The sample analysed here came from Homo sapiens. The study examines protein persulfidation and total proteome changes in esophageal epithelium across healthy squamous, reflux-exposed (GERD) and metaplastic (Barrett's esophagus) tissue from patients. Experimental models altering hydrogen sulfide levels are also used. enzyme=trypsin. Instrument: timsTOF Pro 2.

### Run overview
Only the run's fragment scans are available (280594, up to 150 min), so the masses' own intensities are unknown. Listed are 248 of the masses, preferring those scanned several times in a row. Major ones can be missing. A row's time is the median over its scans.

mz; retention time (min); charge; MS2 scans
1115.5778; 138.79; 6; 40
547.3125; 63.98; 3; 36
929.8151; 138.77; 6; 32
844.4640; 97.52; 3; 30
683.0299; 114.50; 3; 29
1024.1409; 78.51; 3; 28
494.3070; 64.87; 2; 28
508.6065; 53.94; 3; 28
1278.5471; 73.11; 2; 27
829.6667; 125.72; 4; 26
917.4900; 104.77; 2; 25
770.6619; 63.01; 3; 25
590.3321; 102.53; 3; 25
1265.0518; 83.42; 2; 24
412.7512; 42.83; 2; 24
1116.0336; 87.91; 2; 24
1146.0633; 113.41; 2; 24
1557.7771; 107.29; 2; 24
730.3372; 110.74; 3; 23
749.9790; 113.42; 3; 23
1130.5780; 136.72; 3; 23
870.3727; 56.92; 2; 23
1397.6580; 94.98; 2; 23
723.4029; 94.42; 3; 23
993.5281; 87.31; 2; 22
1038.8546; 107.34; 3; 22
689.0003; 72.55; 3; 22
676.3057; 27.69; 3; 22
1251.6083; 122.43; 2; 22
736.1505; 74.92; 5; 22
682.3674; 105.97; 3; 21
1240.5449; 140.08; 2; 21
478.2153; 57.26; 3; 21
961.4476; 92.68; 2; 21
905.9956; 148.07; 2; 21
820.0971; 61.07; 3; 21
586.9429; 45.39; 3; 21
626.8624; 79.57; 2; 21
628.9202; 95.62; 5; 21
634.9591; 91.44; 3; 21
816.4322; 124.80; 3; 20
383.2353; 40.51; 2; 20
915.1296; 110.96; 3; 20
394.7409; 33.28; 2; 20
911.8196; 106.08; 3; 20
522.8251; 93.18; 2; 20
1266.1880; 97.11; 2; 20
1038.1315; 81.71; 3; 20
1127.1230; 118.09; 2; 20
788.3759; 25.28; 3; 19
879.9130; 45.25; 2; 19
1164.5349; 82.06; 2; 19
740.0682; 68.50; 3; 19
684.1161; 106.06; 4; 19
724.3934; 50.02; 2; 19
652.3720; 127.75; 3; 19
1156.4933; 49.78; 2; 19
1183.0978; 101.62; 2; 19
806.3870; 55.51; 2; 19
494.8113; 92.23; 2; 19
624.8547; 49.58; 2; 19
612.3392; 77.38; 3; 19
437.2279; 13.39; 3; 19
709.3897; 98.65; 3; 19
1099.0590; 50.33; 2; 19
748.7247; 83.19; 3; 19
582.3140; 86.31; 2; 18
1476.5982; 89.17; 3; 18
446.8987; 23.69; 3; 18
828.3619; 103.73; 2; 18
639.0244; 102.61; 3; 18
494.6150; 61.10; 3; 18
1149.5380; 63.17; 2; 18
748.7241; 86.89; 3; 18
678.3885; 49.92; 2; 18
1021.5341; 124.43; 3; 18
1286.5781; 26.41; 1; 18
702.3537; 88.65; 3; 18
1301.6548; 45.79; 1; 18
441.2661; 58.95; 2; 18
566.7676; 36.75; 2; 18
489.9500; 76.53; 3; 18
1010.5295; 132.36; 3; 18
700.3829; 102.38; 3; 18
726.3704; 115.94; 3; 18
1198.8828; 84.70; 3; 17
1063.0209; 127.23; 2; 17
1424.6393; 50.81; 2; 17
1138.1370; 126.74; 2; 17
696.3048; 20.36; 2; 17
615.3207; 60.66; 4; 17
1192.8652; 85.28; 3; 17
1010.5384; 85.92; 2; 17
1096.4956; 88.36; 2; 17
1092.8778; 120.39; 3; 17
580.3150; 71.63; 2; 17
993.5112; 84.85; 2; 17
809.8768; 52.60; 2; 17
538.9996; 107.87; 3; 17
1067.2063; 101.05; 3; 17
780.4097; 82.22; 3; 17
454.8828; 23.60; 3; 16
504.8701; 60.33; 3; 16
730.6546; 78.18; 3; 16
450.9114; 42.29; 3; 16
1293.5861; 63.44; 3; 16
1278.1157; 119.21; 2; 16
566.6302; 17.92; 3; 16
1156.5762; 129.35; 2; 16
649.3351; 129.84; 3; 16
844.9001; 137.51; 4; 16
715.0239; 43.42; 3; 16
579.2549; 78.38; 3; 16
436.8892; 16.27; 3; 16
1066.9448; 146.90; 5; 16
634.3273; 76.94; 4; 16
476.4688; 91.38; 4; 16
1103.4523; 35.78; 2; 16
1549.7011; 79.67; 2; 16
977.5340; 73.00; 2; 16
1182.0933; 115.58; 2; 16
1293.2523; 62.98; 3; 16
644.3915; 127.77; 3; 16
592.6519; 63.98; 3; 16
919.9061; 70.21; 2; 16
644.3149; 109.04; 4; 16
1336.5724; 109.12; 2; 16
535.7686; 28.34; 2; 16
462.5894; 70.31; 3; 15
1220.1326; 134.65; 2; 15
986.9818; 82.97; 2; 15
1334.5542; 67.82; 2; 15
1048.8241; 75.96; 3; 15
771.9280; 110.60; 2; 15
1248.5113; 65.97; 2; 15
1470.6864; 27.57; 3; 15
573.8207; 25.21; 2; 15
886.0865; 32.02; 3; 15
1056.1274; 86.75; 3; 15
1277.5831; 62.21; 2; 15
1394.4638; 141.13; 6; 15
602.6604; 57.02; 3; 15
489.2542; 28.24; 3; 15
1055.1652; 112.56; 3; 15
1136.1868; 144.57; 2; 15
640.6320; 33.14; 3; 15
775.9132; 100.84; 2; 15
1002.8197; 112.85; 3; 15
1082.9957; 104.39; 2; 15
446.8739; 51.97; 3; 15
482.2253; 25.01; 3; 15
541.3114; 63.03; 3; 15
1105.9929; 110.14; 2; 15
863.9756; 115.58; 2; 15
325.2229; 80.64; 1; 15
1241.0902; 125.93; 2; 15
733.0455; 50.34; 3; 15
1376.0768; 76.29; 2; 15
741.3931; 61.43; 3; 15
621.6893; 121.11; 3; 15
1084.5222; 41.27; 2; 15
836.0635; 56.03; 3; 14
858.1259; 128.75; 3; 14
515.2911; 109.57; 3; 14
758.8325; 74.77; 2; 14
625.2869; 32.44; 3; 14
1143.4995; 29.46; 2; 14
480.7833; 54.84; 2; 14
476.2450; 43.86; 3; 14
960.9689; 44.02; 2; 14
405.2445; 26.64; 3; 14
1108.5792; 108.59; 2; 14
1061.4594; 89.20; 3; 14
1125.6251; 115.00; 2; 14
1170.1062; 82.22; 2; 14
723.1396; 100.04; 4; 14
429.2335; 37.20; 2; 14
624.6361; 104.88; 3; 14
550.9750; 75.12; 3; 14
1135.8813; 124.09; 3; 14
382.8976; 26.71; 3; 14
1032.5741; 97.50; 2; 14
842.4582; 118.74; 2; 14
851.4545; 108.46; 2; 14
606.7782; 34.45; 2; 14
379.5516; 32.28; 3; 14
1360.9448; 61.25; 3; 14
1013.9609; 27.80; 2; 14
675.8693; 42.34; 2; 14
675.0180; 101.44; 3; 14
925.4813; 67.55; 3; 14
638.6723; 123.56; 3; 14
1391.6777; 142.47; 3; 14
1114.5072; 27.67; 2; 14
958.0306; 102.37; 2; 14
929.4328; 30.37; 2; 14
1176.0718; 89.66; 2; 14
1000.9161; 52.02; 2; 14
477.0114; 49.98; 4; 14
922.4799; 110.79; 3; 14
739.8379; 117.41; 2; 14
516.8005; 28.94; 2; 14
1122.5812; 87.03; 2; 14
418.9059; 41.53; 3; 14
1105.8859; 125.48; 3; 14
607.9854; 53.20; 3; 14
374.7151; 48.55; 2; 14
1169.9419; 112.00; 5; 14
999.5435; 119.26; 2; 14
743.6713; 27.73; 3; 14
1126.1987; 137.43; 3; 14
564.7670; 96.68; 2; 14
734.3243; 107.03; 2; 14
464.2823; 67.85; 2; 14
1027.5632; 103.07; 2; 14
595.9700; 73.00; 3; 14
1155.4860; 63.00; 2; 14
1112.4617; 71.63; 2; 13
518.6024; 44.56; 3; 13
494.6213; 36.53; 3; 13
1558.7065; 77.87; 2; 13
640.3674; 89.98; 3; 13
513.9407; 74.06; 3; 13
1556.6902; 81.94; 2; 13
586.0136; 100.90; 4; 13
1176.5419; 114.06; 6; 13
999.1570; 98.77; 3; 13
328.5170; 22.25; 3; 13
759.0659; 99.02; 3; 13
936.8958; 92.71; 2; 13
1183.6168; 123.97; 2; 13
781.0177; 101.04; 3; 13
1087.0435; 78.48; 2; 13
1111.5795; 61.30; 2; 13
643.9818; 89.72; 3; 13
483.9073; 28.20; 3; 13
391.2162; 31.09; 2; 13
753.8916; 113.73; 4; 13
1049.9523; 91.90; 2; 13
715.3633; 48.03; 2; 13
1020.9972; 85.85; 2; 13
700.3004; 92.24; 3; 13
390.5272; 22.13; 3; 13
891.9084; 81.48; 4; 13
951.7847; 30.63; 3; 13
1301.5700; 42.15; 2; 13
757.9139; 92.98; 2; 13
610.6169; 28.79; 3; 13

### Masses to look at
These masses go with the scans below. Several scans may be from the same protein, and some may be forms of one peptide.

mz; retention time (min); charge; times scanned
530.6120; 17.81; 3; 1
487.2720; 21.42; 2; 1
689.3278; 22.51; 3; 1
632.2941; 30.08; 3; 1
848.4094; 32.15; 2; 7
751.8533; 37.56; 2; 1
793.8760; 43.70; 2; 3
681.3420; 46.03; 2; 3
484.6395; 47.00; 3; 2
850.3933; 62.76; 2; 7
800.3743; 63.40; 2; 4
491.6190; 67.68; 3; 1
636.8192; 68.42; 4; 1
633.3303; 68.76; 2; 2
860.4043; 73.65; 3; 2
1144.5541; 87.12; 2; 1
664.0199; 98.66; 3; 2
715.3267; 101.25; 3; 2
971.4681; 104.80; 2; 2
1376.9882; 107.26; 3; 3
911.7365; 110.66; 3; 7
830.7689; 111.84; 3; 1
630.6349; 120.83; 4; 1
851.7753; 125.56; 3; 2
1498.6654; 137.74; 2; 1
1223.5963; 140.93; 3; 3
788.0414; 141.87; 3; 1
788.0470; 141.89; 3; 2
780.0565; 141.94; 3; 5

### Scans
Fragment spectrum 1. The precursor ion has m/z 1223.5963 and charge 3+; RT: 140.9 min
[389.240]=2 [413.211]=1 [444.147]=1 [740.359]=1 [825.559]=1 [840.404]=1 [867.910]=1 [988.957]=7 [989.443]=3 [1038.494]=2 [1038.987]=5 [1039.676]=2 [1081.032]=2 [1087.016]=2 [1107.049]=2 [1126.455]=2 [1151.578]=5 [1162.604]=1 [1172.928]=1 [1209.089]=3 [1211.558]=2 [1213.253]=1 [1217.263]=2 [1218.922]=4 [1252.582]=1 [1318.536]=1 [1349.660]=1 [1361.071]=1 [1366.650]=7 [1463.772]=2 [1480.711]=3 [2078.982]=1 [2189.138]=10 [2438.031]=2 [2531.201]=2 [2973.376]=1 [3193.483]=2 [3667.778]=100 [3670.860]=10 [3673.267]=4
Ions assigned:
389.240 y3+
988.957 b19++
1038.494 b20++
1038.987 b20++ isotope
1151.578 b22++
1209.089 b23++
1252.582 y11+
1366.650 b26++
1480.711 y13+
Plausible peptides:
1) LAAAQADM(+15.99)ESSKEPGLFDVVIIN(+0.98)DSLDQAYAELK	45%
2) LAAAQADM(+15.99)ESSKEPGLFDVVIINDSLDQAYAELK via the M+1 peak	15%
From: Guanylate kinase (GUK1, Q16774), if the peptide is right

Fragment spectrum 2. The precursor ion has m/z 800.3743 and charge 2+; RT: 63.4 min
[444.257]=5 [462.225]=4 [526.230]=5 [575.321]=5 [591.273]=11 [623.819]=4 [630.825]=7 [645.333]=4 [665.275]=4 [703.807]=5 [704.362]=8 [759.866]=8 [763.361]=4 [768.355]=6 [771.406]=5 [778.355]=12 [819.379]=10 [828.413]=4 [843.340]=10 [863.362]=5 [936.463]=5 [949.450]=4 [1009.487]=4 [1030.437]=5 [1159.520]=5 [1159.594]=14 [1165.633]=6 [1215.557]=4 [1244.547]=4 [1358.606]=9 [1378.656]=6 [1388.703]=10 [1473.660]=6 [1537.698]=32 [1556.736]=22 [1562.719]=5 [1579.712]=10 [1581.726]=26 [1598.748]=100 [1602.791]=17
Ions assigned:
462.225 y4+
591.273 y5+
704.362 y6+
843.340 y7+
1009.487 b10+
Plausible peptides:
1) ILGADTSVDLEETGR + an aluminium ion in place of three protons (+23.958 Da) (site open)	40%
From: ATP synthase F(1) complex subunit alpha, mitochondrial (ATP5F1A, P25705), if the peptide is right

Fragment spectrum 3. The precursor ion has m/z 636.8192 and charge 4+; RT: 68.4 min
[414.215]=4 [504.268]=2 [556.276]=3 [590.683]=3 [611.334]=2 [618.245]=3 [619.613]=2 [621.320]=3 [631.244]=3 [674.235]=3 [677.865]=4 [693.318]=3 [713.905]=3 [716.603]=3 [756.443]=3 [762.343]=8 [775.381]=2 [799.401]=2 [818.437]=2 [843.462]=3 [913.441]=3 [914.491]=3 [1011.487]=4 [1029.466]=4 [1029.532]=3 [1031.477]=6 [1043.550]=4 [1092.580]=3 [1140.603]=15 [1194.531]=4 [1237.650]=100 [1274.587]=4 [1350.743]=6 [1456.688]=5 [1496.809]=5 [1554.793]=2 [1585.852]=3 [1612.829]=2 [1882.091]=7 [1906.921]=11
Ions assigned:
756.443 y6+
762.343 b7+
843.462 y7+
914.491 y8+
1029.466 b10-H2O+
1043.550 y9+
1140.603 y10+
1194.531 b11+
1237.650 y11+
1350.743 y12+
Plausible peptides:
1) TEM(+15.99)KQGAPTSFLPPEASQLKPDR	90%
From: Heterogeneous nuclear ribonucleoprotein U-like protein 1 (HNRNPUL1, Q9BUJ2)

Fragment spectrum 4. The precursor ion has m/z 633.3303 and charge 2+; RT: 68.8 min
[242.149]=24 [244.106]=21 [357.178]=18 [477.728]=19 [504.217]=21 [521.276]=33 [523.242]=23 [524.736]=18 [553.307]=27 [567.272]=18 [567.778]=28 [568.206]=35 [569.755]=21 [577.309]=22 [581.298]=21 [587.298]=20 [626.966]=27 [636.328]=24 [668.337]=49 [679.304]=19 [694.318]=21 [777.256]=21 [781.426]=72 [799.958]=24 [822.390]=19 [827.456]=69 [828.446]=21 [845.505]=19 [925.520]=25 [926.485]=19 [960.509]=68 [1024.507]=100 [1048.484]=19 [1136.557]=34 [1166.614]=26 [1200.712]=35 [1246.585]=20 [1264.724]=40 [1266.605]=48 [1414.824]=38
Ions assigned:
242.149 b2+
357.178 b3+
521.276 y4+
567.778 y9-H2O++
581.298 b5-NH3+
668.337 y5+
781.426 y6+
960.509 y8-CH4SO+
1024.507 y8+
Plausible peptides:
1) LQDQIFNLM(+15.99)K	99%
From: Regulator of G-protein signaling 10 (RGS10, O43665)

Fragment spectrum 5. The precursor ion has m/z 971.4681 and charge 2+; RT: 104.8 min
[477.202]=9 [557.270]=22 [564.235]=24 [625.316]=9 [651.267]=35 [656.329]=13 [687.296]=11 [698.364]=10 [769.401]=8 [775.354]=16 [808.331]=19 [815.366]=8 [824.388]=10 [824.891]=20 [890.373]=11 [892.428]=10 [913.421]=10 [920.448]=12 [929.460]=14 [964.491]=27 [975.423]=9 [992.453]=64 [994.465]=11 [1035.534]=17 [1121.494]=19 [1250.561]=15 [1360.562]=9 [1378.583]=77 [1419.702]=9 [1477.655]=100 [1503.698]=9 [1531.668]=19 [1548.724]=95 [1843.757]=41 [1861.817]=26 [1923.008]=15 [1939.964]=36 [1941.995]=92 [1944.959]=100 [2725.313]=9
Ions assigned:
477.202 b4+
564.235 b5+
687.296 internal-PM(+15.99)AIEE
808.331 b7+
815.366 b8-CH4SO+
975.423 b9-NH3+
992.453 b9+
1121.494 b10+
1360.562 b12-H2O+
1378.583 b12+
1477.655 b13+
1531.668 b14-NH3+
1548.724 b14+
Plausible peptides:
1) QGQYSPM(+15.99)AIEEQVAVIY	95%
From: ATP synthase F(1) complex subunit alpha, mitochondrial (ATP5F1A, P25705)

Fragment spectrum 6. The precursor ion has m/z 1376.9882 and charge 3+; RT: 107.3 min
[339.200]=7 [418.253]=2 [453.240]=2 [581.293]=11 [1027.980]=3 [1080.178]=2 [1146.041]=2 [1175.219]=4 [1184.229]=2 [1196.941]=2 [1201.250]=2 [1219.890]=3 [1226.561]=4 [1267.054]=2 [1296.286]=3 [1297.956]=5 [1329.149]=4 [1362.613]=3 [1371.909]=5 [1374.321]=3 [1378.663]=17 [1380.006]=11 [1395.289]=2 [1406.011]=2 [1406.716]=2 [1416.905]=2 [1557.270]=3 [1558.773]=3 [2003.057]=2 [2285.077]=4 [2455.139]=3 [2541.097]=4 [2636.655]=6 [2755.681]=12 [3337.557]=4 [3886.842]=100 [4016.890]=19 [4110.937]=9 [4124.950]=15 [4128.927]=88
Ions assigned:
339.200 internal-PLQ
453.240 b4+
581.293 b5+
1027.980 y19++
1296.286 y38+++
2285.077 y21+
3886.842 y38+
4128.927 precursor+
Plausible peptides:
1) (+42.01)-AEPLQPDPGAAEDAAAQAVETPGWKAPEDAGPQPGSYEIR	60%
From: Heme-binding protein 2 (HEBP2, Q9Y5Z4), if the peptide is right

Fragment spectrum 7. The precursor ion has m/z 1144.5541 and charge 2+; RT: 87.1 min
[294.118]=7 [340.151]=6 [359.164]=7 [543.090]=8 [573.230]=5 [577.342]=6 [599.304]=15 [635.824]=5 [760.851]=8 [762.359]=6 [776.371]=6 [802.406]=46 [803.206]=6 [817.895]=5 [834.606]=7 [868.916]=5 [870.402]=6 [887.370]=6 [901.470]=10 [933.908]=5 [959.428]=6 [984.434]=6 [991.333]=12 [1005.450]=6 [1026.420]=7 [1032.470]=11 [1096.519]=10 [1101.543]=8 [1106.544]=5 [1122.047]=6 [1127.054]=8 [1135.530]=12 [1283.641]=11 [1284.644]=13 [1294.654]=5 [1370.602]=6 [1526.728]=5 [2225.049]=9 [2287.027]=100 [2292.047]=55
Ions assigned:
340.151 b3-H2O+
599.304 b5+
762.359 b6+
802.406 y8+
901.470 y9+
1005.450 b9+
1135.530 precursor-H2O++
1283.641 y13+
1284.644 y13+ isotope
1370.602 b13-NH3+
1526.728 y16+
Plausible peptides:
1) DELQLYGDAPGEVVPSGESGLR	60%
From: Transmembrane protein 40 (TMEM40, Q8WWA1), if the peptide is right

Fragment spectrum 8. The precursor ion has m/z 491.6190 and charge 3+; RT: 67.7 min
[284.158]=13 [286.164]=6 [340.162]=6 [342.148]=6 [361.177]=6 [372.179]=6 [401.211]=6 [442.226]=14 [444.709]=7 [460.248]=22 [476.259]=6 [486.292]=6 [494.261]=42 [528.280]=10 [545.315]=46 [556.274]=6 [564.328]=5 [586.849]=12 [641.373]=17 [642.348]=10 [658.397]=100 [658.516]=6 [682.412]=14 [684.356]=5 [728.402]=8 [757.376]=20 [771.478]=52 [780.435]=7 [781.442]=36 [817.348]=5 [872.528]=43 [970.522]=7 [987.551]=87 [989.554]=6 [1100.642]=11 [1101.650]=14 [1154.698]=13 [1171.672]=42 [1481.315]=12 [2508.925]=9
Ions assigned:
284.158 b3-H2O+
486.292 b5+
528.280 y4-NH3+
545.315 y4+
641.373 y5-NH3+
658.397 y5+
684.356 b7-H2O+
771.478 y6+
872.528 y7+
970.522 y8-NH3+
987.551 y8+
1100.642 y9+
1101.650 y9+ isotope
1171.672 y10+
Plausible peptides:
1) TSIAIDTIINQKR	99%
From: ATP synthase F(1) complex subunit alpha, mitochondrial (ATP5F1A, P25705)

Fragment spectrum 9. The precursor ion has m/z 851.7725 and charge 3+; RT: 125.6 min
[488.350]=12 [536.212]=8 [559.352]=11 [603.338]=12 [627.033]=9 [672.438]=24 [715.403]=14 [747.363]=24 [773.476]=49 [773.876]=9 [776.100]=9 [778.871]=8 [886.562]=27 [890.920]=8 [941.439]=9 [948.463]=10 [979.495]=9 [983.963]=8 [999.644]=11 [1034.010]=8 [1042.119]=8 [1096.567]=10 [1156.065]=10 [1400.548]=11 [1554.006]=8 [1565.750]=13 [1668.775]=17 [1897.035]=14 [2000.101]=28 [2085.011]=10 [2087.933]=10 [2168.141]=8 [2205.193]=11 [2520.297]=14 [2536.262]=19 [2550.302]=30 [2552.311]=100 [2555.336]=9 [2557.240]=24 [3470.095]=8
Ions assigned:
536.212 b5-H2O+
559.352 y5+
672.438 y6+
773.476 y7+
886.562 y8+
890.920 b16++
941.439 b17++
999.644 y9+
2000.101 y18+
Plausible peptides:
1) SFDGFSSAQKNQEQLLTLASILR	90%
From: Heme-binding protein 2 (HEBP2, Q9Y5Z4)

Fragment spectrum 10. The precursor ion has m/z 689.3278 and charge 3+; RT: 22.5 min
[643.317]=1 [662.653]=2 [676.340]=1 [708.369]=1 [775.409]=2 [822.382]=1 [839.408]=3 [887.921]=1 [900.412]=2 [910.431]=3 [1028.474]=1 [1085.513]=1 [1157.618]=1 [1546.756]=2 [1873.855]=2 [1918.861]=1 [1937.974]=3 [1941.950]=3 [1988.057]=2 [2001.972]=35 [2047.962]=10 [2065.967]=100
Ions assigned:
643.317 b5+
676.340 y5+
822.382 y6-NH3+
839.408 y6+
900.412 b7+
910.431 y7+
1028.474 b8+
1546.756 b12+
2065.967 precursor+
Plausible peptides:
1) RPLEM(+15.99)EQQQAYRPEM(+15.99)K	90%
From: Heterogeneous nuclear ribonucleoprotein U-like protein 1 (HNRNPUL1, Q9BUJ2)

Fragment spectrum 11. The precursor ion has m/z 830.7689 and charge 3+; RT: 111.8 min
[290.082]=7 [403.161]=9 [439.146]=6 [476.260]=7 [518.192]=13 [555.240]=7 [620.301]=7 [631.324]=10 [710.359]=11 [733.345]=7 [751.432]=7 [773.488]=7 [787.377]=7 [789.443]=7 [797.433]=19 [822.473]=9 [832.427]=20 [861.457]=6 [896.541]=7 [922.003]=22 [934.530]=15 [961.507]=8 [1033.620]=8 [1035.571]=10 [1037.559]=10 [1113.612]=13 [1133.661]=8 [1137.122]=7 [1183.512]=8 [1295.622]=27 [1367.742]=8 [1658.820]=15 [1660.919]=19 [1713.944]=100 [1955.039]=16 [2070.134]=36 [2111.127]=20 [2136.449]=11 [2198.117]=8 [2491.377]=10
Ions assigned:
290.082 b3-H2O+
403.161 b4-H2O+
518.192 b5-NH3+
751.432 y14++
922.003 y17++
934.530 y8+
1033.620 y9+
1035.571 y19++
1713.944 y16+
2070.134 y19+
Plausible peptides:
1) GM(+31.99)SLNLEPDNVGVVVFGNDKLIK	35%
From: ATP synthase F(1) complex subunit alpha, mitochondrial (ATP5F1A, P25705), if the peptide is right

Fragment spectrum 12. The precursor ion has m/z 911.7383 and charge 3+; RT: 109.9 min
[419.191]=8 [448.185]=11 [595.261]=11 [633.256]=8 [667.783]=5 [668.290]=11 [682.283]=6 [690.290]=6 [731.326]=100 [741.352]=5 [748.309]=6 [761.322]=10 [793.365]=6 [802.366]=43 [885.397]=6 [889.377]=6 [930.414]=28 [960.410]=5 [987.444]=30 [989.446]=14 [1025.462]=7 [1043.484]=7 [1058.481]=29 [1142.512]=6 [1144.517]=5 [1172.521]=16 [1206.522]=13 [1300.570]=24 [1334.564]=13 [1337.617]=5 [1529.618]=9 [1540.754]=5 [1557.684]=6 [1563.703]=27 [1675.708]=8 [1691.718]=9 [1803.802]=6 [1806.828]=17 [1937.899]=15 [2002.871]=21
Ions assigned:
419.191 y3+
448.185 b4+
595.261 b5+
667.783 y12++
682.283 b6+
731.326 y6+
802.366 y7+
930.414 b8+
987.444 y9+
1025.462 b9-H2O+
1043.484 b9+
1058.481 y10+
1172.521 b10+
1300.570 b12+
1334.564 y12+
1675.708 b15+
1803.802 b17+
2002.871 b19+
Plausible peptides:
1) FGQDFSTFLEAGVEM(+15.99)AGQAPSQEDR	99%
From: Talin-1 (TLN1, Q9Y490)

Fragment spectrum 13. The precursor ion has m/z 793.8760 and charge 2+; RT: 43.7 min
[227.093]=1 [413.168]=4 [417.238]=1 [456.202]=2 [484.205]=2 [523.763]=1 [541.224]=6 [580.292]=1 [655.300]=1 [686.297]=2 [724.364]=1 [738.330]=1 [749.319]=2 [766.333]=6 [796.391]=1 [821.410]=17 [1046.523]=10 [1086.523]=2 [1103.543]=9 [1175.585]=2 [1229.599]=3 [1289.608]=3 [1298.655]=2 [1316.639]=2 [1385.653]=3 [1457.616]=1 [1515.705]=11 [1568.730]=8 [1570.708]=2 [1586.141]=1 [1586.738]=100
Ions assigned:
413.168 b4+
417.238 y3+
484.205 b5+
523.763 y9++
541.224 b6+
724.364 y6+
749.319 b8-NH3+
766.333 b8+
821.410 y7+
1046.523 y9+
1086.523 y10-NH3+
1103.543 y10+
1289.608 y12+
1515.705 y14+
1586.738 precursor+
Plausible peptides:
1) APEDAGPQPGSYEIR	99%
From: Heme-binding protein 2 (HEBP2, Q9Y5Z4)

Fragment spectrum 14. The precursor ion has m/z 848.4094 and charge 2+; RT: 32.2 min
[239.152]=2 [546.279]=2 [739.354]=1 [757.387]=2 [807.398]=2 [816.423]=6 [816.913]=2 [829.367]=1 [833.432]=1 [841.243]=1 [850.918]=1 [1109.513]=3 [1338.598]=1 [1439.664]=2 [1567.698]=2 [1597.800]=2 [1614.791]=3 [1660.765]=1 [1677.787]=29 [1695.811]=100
Ions assigned:
239.152 b2-H2O+
546.279 y4+
816.423 y7-NH3+
833.432 y7+
1109.513 y9+
1338.598 y12+
1439.664 y13+
1695.811 precursor+
Plausible peptides:
1) QKTGTAEM(+15.99)SSILEER	90%
From: ATP synthase F(1) complex subunit alpha, mitochondrial (ATP5F1A, P25705)

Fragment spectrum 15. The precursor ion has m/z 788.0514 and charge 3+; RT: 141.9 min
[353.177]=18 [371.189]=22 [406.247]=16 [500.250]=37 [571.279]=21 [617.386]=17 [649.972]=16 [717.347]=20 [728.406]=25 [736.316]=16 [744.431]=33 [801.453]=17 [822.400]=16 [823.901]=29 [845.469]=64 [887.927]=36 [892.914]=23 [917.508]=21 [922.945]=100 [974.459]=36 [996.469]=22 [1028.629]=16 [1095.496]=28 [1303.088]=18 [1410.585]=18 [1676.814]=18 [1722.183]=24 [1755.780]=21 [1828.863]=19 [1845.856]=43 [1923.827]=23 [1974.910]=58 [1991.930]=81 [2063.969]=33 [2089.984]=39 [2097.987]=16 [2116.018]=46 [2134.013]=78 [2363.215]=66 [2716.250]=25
Ions assigned:
353.177 b4-H2O+
371.189 b4+
500.250 b5-H2O+
571.279 b6-H2O+
717.347 b7+
744.431 y6+
845.469 y7+
922.945 y17++
996.469 y18++
1755.780 y16-H2O+
1974.910 y18-NH3+
1991.930 y18+
2116.018 y20-H2O+
2134.013 y20+
Plausible peptides:
1) EVAAFAQFGSDLDAATQQLLSR, carrying an aluminium ion in place of three protons (+23.958 Da) at an undetermined site	40%
From: ATP synthase F(1) complex subunit alpha, mitochondrial (ATP5F1A, P25705), if the peptide is right

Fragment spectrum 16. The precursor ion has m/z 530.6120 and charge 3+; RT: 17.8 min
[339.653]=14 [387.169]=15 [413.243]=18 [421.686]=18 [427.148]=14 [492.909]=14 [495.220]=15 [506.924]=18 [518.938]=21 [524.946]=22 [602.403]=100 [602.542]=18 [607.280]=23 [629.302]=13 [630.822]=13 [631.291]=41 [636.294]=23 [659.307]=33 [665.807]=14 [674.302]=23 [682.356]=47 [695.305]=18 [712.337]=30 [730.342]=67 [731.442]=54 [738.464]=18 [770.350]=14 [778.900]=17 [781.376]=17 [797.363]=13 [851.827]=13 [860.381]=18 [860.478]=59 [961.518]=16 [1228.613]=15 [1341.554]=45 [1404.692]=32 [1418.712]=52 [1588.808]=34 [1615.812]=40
Ions assigned:
421.686 b7-NH3++
524.946 precursor-NH3+++
602.403 y5+
629.302 b5+
712.337 b6-H2O+
730.342 b6+
731.442 y6+
860.478 y7+
961.518 y8+
Plausible peptides:
1) QRNTETEESLVKR	90%
From: Guanylate kinase (GUK1, Q16774)

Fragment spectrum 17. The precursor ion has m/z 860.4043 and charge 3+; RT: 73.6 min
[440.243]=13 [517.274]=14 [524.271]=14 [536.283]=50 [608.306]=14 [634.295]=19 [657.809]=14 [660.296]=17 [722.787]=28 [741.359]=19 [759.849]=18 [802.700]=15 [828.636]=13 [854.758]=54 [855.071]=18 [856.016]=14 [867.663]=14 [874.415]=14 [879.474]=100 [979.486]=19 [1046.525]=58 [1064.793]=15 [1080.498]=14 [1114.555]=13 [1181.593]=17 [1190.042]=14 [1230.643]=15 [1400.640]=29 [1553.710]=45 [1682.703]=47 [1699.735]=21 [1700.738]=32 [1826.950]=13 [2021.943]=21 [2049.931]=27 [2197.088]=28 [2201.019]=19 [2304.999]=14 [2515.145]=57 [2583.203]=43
Ions assigned:
440.243 y7++
536.283 y4+
879.474 y7+
979.486 b11+
1400.640 y12+
1553.710 b17+
1682.703 b18-H2O+
1700.738 b18+
Plausible peptides:
1) KGPPLGGGEGEAESADTM(+15.99)PFVM(+15.99)LTR	60%
From: Regulator of nonsense transcripts 2 (UPF2, Q9HAU5), if the peptide is right

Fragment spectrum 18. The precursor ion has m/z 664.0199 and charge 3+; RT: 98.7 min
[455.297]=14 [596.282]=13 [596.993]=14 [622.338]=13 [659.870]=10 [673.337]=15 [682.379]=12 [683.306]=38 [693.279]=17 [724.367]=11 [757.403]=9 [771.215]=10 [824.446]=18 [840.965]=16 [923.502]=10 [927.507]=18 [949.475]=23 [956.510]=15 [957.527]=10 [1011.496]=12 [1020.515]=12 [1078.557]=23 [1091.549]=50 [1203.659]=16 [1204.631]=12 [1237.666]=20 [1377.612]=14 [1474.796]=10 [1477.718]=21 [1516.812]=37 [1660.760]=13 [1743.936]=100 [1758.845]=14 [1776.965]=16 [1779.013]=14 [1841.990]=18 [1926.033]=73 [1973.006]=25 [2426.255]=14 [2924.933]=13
Ions assigned:
673.337 b7+
949.475 y7+
956.510 y8-CH4SO+
1020.515 y8+
1091.549 y9+
1204.631 y10+
1516.812 y13+
1743.936 y16+
1779.013 y17-CH4SO+
Plausible peptides:
1) M(+15.99)VGGIAQIIAAQEEM(+15.99)LRK	90%
From: Talin-1 (TLN1, Q9Y490)

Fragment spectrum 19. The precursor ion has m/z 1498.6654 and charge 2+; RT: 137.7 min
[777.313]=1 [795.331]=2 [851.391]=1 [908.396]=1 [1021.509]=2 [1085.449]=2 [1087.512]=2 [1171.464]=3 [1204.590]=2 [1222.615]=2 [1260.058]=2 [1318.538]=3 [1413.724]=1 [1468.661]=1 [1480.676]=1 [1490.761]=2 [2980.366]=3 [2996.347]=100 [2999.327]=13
Ions assigned:
777.313 b7-H2O+
795.331 b7+
908.396 b8+
1171.464 y11+
1204.590 b11-NH3+
1318.538 y12+
2996.347 precursor+
Plausible peptides:
1) YDQATDTILTVTENIFSSM(+15.99)GDAGEM(+15.99)VR	60%
From: Talin-1 (TLN1, Q9Y490), if the peptide is right

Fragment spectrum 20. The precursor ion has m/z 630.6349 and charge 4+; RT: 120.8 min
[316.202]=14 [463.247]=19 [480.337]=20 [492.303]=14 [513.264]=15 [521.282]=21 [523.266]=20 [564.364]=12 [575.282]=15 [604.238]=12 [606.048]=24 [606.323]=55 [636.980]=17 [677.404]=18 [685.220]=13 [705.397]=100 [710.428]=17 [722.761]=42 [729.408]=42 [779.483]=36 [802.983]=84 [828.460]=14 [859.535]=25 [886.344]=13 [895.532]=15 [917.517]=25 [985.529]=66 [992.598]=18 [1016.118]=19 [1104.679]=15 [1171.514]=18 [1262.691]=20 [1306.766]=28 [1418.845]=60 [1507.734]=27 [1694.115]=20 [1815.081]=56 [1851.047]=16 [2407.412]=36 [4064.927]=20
Ions assigned:
606.323 b6+
677.404 a7+
705.397 b7+
729.408 y7+
802.983 y15++
859.535 y16++
985.529 b10-NH3+
1418.845 y13+
1815.081 y17+
Plausible peptides:
1) IAAVHNVPLSVLIRPLPSVLDPAK	60%
From: Sulfiredoxin-1 (SRXN1, Q9BYN0), if the peptide is right

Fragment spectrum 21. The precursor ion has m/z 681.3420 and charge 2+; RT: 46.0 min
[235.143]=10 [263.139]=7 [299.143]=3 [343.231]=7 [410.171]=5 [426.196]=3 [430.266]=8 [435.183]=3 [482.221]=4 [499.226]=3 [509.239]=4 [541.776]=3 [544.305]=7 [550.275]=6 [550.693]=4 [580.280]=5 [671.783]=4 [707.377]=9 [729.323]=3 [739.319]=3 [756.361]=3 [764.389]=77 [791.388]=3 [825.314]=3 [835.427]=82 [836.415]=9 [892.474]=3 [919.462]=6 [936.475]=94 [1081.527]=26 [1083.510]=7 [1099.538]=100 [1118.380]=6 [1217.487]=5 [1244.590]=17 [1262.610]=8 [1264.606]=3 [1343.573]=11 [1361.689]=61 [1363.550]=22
Ions assigned:
235.143 a2+
263.139 b2+
343.231 y3+
426.196 b3+
430.266 y4+
509.239 b4-H2O+
544.305 y5+
550.275 y10++
580.280 b5-H2O+
707.377 y6+
764.389 y7+
835.427 y8+
919.462 y9-NH3+
936.475 y9+
1081.527 y10-H2O+
1099.538 y10+
1244.590 y11-H2O+
1262.610 y11+
Plausible peptides:
1) VYYTAGYNSPVK	99%
From: Heme-binding protein 2 (HEBP2, Q9Y5Z4)

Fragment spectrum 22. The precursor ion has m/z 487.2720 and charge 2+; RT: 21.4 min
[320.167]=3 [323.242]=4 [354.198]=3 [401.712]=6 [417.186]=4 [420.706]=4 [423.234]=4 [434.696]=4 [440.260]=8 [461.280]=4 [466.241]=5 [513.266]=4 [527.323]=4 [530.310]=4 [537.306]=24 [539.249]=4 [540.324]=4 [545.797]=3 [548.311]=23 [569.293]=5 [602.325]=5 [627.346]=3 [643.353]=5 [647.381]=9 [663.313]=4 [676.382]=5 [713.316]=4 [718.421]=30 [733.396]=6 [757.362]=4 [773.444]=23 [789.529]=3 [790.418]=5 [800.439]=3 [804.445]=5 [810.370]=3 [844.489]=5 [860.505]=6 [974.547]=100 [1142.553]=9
Ions assigned:
461.280 y4+
513.266 b6+
530.310 y5-H2O+
548.311 y5+
647.381 y6+
718.421 y7+
860.505 y9+
Plausible peptides:
1) (+42.01)-AAAAVSSAKR	99%
From: 5-formyltetrahydrofolate cyclo-ligase (MTHFS, P49914)

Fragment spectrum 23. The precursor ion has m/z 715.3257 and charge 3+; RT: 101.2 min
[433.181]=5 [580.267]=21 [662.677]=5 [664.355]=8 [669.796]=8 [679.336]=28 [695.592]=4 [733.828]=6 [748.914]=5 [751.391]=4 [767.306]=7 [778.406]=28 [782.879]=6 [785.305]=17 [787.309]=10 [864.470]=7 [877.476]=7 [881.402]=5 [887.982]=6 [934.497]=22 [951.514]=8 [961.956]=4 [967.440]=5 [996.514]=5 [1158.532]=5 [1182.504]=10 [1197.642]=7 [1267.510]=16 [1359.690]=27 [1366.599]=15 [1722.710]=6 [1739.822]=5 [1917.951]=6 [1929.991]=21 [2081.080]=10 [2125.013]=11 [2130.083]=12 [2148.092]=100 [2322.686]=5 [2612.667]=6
Ions assigned:
580.267 y5+
679.336 y6+
767.306 b7-H2O+
778.406 y7+
785.305 b7+
877.476 y8+
934.497 y9+
961.956 y18-NH3++
1267.510 b12+
1359.690 y13+
1366.599 b13+
1739.822 y16+
Plausible peptides:
1) GM(+15.99)SLNLEPDNVGVVVFGNDK plus an aluminium ion in place of three protons (+23.958 Da), site not determined	40%
From: ATP synthase F(1) complex subunit alpha, mitochondrial (ATP5F1A, P25705), if the peptide is right

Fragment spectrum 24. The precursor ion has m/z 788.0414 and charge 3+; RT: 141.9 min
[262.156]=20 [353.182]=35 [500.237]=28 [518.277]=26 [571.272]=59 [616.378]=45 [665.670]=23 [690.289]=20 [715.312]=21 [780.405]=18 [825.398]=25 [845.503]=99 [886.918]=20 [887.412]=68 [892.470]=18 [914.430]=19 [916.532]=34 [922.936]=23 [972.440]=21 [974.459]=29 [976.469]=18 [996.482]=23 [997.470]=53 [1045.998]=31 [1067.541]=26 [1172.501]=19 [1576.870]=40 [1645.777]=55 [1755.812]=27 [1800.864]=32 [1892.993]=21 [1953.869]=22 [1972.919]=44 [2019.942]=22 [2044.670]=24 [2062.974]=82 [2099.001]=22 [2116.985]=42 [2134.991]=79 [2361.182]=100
Ions assigned:
262.156 y2+
353.182 b4-H2O+
616.378 y5+
887.412 y16++
914.430 y17-NH3++
916.532 y8+
922.936 y17++
996.482 y18++
1645.777 y15+
1755.812 y16-H2O+
2062.974 y19+
2116.985 y20-NH3+
Plausible peptides:
1) EVAAFAQFGSDLDAATQQLLSR with an aluminium ion in place of three protons (+23.958 Da) (unlocalised)	40%
From: ATP synthase F(1) complex subunit alpha, mitochondrial (ATP5F1A, P25705), if the peptide is right

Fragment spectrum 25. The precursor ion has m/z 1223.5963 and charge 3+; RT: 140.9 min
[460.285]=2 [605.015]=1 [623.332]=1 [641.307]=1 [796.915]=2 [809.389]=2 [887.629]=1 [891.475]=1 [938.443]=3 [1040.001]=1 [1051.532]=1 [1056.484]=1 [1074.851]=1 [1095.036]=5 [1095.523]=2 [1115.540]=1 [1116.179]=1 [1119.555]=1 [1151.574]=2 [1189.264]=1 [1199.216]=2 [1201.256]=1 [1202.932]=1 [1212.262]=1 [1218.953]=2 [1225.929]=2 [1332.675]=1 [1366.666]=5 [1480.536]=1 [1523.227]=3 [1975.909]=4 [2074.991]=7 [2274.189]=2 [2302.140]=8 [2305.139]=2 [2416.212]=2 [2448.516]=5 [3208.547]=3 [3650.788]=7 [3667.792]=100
Ions assigned:
460.285 y4+
623.332 y5+
796.915 y14++
1095.036 b21++
1119.555 y10-H2O+
1151.574 b22++
1332.675 y24++
1366.666 y12+
1523.227 b29++
2302.140 b22+
2416.212 b23+
3208.547 b30+
3667.792 precursor+
Plausible peptides:
1) LAAAQADM(+15.99)ESSKEPGLFDVVIINDSLDQAYAELK via the M+1 peak	50%
2) LAAAQADM(+15.99)ESSKEPGLFDVVIINDSLDQ(+0.98)AYAELK	5%
From: Guanylate kinase (GUK1, Q16774), if the peptide is right

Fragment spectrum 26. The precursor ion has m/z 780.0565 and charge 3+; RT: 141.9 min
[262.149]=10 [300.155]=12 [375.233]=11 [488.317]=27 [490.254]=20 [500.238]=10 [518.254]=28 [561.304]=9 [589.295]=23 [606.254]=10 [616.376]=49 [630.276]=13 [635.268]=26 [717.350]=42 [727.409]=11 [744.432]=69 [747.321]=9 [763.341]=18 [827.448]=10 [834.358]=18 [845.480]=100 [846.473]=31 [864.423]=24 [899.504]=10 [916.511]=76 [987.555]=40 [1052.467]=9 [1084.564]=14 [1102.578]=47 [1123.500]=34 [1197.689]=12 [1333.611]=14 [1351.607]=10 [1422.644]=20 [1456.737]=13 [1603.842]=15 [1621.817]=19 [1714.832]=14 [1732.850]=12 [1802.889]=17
Ions assigned:
262.149 y2+
300.155 b3+
375.233 y3+
488.317 y4+
518.254 b5+
561.304 a6+
589.295 b6+
616.376 y5+
717.350 b7+
727.409 y6-NH3+
744.432 y6+
845.480 y7+
864.423 b8+
916.511 y8+
987.555 y9+
1084.564 y10-H2O+
1102.578 y10+
1123.500 b11+
1333.611 b13-H2O+
1351.607 b13+
1422.644 b14+
1456.737 y14-H2O+
1621.817 y15+
1732.850 y16-NH3+
1802.889 y17-H2O+
Plausible peptides:
1) EVAAFAQFGSDLDAATQQLLSR	99%
From: ATP synthase F(1) complex subunit alpha, mitochondrial (ATP5F1A, P25705)

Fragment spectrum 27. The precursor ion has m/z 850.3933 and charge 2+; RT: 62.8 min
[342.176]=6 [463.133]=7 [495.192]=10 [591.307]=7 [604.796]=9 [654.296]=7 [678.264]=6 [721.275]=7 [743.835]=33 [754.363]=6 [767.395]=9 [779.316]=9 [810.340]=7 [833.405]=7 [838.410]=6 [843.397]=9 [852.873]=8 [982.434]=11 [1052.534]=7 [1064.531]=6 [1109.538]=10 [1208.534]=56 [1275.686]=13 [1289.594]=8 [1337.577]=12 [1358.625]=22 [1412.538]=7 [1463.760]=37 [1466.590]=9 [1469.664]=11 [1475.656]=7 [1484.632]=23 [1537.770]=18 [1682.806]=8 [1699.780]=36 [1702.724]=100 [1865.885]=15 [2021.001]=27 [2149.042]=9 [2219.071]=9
Ions assigned:
342.176 b3+
743.835 y13++
767.395 y7+
1358.625 y12+
1469.664 y13-NH3+
1699.780 precursor+
Plausible peptides:
1) NVQAEEM(+31.99)VEFSSGLK	40%
From: ATP synthase F(1) complex subunit alpha, mitochondrial (ATP5F1A, P25705), if the peptide is right

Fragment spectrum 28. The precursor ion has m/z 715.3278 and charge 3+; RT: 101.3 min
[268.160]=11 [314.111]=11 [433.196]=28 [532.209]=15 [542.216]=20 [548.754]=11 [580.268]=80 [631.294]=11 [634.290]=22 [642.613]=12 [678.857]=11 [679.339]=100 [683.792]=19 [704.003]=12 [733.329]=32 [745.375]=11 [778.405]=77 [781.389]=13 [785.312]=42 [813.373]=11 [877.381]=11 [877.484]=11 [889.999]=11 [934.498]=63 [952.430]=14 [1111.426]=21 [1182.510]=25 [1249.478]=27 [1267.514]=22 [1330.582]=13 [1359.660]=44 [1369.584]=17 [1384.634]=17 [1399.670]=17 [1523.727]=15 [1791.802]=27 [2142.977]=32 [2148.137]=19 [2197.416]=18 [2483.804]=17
Ions assigned:
433.196 y4+
580.268 y5+
679.339 y6+
778.405 y7+
785.312 b7+
877.484 y8+
934.498 y9+
1111.426 b10+
1267.514 b12+
Plausible peptides:
1) GM(+15.99)SLNLEPDNVGVVVFGNDK, carrying an aluminium ion in place of three protons (+23.958 Da) at an undetermined site	40%
From: ATP synthase F(1) complex subunit alpha, mitochondrial (ATP5F1A, P25705), if the peptide is right

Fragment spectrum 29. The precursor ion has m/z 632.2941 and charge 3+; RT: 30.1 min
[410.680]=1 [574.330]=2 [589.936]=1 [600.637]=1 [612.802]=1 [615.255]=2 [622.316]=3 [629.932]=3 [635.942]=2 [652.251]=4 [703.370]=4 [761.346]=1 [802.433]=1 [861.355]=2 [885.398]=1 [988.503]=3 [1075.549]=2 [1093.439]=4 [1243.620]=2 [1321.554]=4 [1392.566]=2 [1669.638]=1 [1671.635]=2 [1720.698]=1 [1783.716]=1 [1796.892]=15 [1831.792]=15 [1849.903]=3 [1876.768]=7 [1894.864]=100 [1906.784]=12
Ions assigned:
410.680 b7++
574.330 y5+
622.316 y12++
652.251 b5+
703.370 y6+
802.433 y7+
988.503 y9+
1075.549 y10+
1093.439 b10+
1243.620 y12+
1321.554 b12+
1392.566 b13+
1894.864 precursor+
Plausible peptides:
1) RRGS(+79.97)DPASGEVEASQLR	80%
From: Transmembrane protein 40 (TMEM40, Q8WWA1), if the peptide is right

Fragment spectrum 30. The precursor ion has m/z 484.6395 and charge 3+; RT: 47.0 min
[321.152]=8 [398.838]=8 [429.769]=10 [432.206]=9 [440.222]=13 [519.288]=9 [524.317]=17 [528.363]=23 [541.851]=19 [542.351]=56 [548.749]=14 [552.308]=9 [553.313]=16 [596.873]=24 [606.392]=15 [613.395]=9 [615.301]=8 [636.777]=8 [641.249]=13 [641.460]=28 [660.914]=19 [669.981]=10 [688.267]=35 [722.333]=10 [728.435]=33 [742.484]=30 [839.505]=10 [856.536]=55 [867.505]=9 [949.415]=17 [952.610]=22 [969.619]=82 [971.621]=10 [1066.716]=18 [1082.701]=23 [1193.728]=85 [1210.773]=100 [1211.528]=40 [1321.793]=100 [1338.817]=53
Ions assigned:
528.363 y4+
541.851 y9++
596.873 y10-H2O++
660.914 y11-H2O++
742.484 y6+
839.505 y7-NH3+
856.536 y7+
952.610 y8-NH3+
969.619 y8+
1082.701 y9+
1193.728 y10-NH3+
1210.773 y10+
1321.793 y11-NH3+
1338.817 y11+
Plausible peptides:
1) IQQLLNTLKRPK	99%
From: Disco-interacting protein 2 homolog B (DIP2B, Q9P265) (or a close relative)

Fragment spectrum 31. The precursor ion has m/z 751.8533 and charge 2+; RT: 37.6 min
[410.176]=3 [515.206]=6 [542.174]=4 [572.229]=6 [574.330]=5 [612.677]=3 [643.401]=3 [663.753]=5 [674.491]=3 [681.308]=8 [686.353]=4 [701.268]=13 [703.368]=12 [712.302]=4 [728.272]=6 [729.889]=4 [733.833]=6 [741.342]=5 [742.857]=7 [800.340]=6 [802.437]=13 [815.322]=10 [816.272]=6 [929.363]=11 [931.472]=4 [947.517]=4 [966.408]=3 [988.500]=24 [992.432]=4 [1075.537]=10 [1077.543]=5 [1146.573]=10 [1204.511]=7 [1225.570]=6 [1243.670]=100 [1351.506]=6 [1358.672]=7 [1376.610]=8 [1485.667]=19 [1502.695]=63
Ions assigned:
515.206 b6+
572.229 b7+
574.330 y5+
686.353 y6-NH3+
701.268 b8+
703.368 y6+
742.857 precursor-H2O++
800.340 b9+
802.437 y7+
931.472 y8+
988.500 y9+
1075.537 y10+
1146.573 y11+
1358.672 y13+
1502.695 precursor+
Plausible peptides:
1) GSDPASGEVEASQLR	99%
From: Transmembrane protein 40 (TMEM40, Q8WWA1)

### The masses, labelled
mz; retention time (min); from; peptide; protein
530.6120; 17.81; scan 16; QRNTETEESLVKR; GUK1
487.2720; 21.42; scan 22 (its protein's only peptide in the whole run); (+42.01)-AAAAVSSAKR; MTHFS (rests on one peptide)
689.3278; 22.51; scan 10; RPLEM(+15.99)EQQQAYRPEM(+15.99)K; HNRNPUL1
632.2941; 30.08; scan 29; RRGS(+79.97)DPASGEVEASQLR (uncertain); TMEM40, if the peptide is right
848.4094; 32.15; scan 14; QKTGTAEM(+15.99)SSILEER; ATP5F1A
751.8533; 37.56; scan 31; GSDPASGEVEASQLR; TMEM40
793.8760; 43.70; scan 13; APEDAGPQPGSYEIR; HEBP2
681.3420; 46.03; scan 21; VYYTAGYNSPVK; HEBP2
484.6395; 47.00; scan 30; IQQLLNTLKRPK; DIP2B (or a close relative)
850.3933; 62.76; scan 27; NVQAEEM(+31.99)VEFSSGLK (only a guess); ATP5F1A, if the peptide is right
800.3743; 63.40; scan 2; ILGADTSVDLEETGR plus an aluminium ion in place of three protons (+23.958 Da), site not determined (only a guess); ATP5F1A, if the peptide is right
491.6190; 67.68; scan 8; TSIAIDTIINQKR; ATP5F1A
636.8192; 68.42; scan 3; TEM(+15.99)KQGAPTSFLPPEASQLKPDR; HNRNPUL1
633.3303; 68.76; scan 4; LQDQIFNLM(+15.99)K; RGS10
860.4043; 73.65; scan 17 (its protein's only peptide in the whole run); KGPPLGGGEGEAESADTM(+15.99)PFVM(+15.99)LTR (uncertain); UPF2, if the peptide is right (rests on one peptide)
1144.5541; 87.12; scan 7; DELQLYGDAPGEVVPSGESGLR (uncertain); TMEM40, if the peptide is right
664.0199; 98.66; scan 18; M(+15.99)VGGIAQIIAAQEEM(+15.99)LRK; TLN1
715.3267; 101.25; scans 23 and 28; GM(+15.99)SLNLEPDNVGVVVFGNDK, carrying an aluminium ion in place of three protons (+23.958 Da) at an undetermined site (only a guess); ATP5F1A, if the peptide is right
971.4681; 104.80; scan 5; QGQYSPM(+15.99)AIEEQVAVIY; ATP5F1A
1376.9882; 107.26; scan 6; (+42.01)-AEPLQPDPGAAEDAAAQAVETPGWKAPEDAGPQPGSYEIR (uncertain); HEBP2, if the peptide is right
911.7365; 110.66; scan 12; FGQDFSTFLEAGVEM(+15.99)AGQAPSQEDR; TLN1
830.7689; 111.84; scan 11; GM(+31.99)SLNLEPDNVGVVVFGNDKLIK (only a guess); ATP5F1A, if the peptide is right
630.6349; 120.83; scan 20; IAAVHNVPLSVLIRPLPSVLDPAK (uncertain); SRXN1, if the peptide is right
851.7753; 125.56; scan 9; SFDGFSSAQKNQEQLLTLASILR; HEBP2
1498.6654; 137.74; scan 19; YDQATDTILTVTENIFSSM(+15.99)GDAGEM(+15.99)VR (uncertain); TLN1, if the peptide is right
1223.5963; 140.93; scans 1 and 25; LAAAQADM(+15.99)ESSKEPGLFDVVIINDSLDQAYAELK via the M+1 peak (only a guess); GUK1, if the peptide is right
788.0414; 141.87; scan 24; EVAAFAQFGSDLDAATQQLLSR + an aluminium ion in place of three protons (+23.958 Da) (site open) (only a guess); ATP5F1A, if the peptide is right
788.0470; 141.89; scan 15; EVAAFAQFGSDLDAATQQLLSR with an aluminium ion in place of three protons (+23.958 Da); the site is not settled (only a guess); ATP5F1A, if the peptide is right
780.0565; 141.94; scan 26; EVAAFAQFGSDLDAATQQLLSR; ATP5F1A

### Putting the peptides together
- Scans 3 and 10: 2 peptides of Heterogeneous nuclear ribonucleoprotein U-like protein 1 (HNRNPUL1, Q9BUJ2). These scans cover residues 127-165 of its 856 residues.
- Scans 5, 8, 14 and 26: 4 peptides of ATP synthase F(1) complex subunit alpha, mitochondrial (ATP5F1A, P25705). These scans cover residues 44-58, 219-231, 442-463 and 473-489 of its 553 residues. Scans 2, 11, 15, 23, 24, 27 and 28 may belong here too.
- Scans 9, 13 and 21: 3 peptides of Heme-binding protein 2 (HEBP2, Q9Y5Z4). These scans cover residues 27-41, 141-163 and 173-184 of its 205 residues. Scan 6 may belong here too.
- Scans 12 and 18: 2 peptides of Talin-1 (TLN1, Q9Y490). These scans cover residues 1274-1298 and 2494-2511 of its 2541 residues. Scan 19 may belong here too.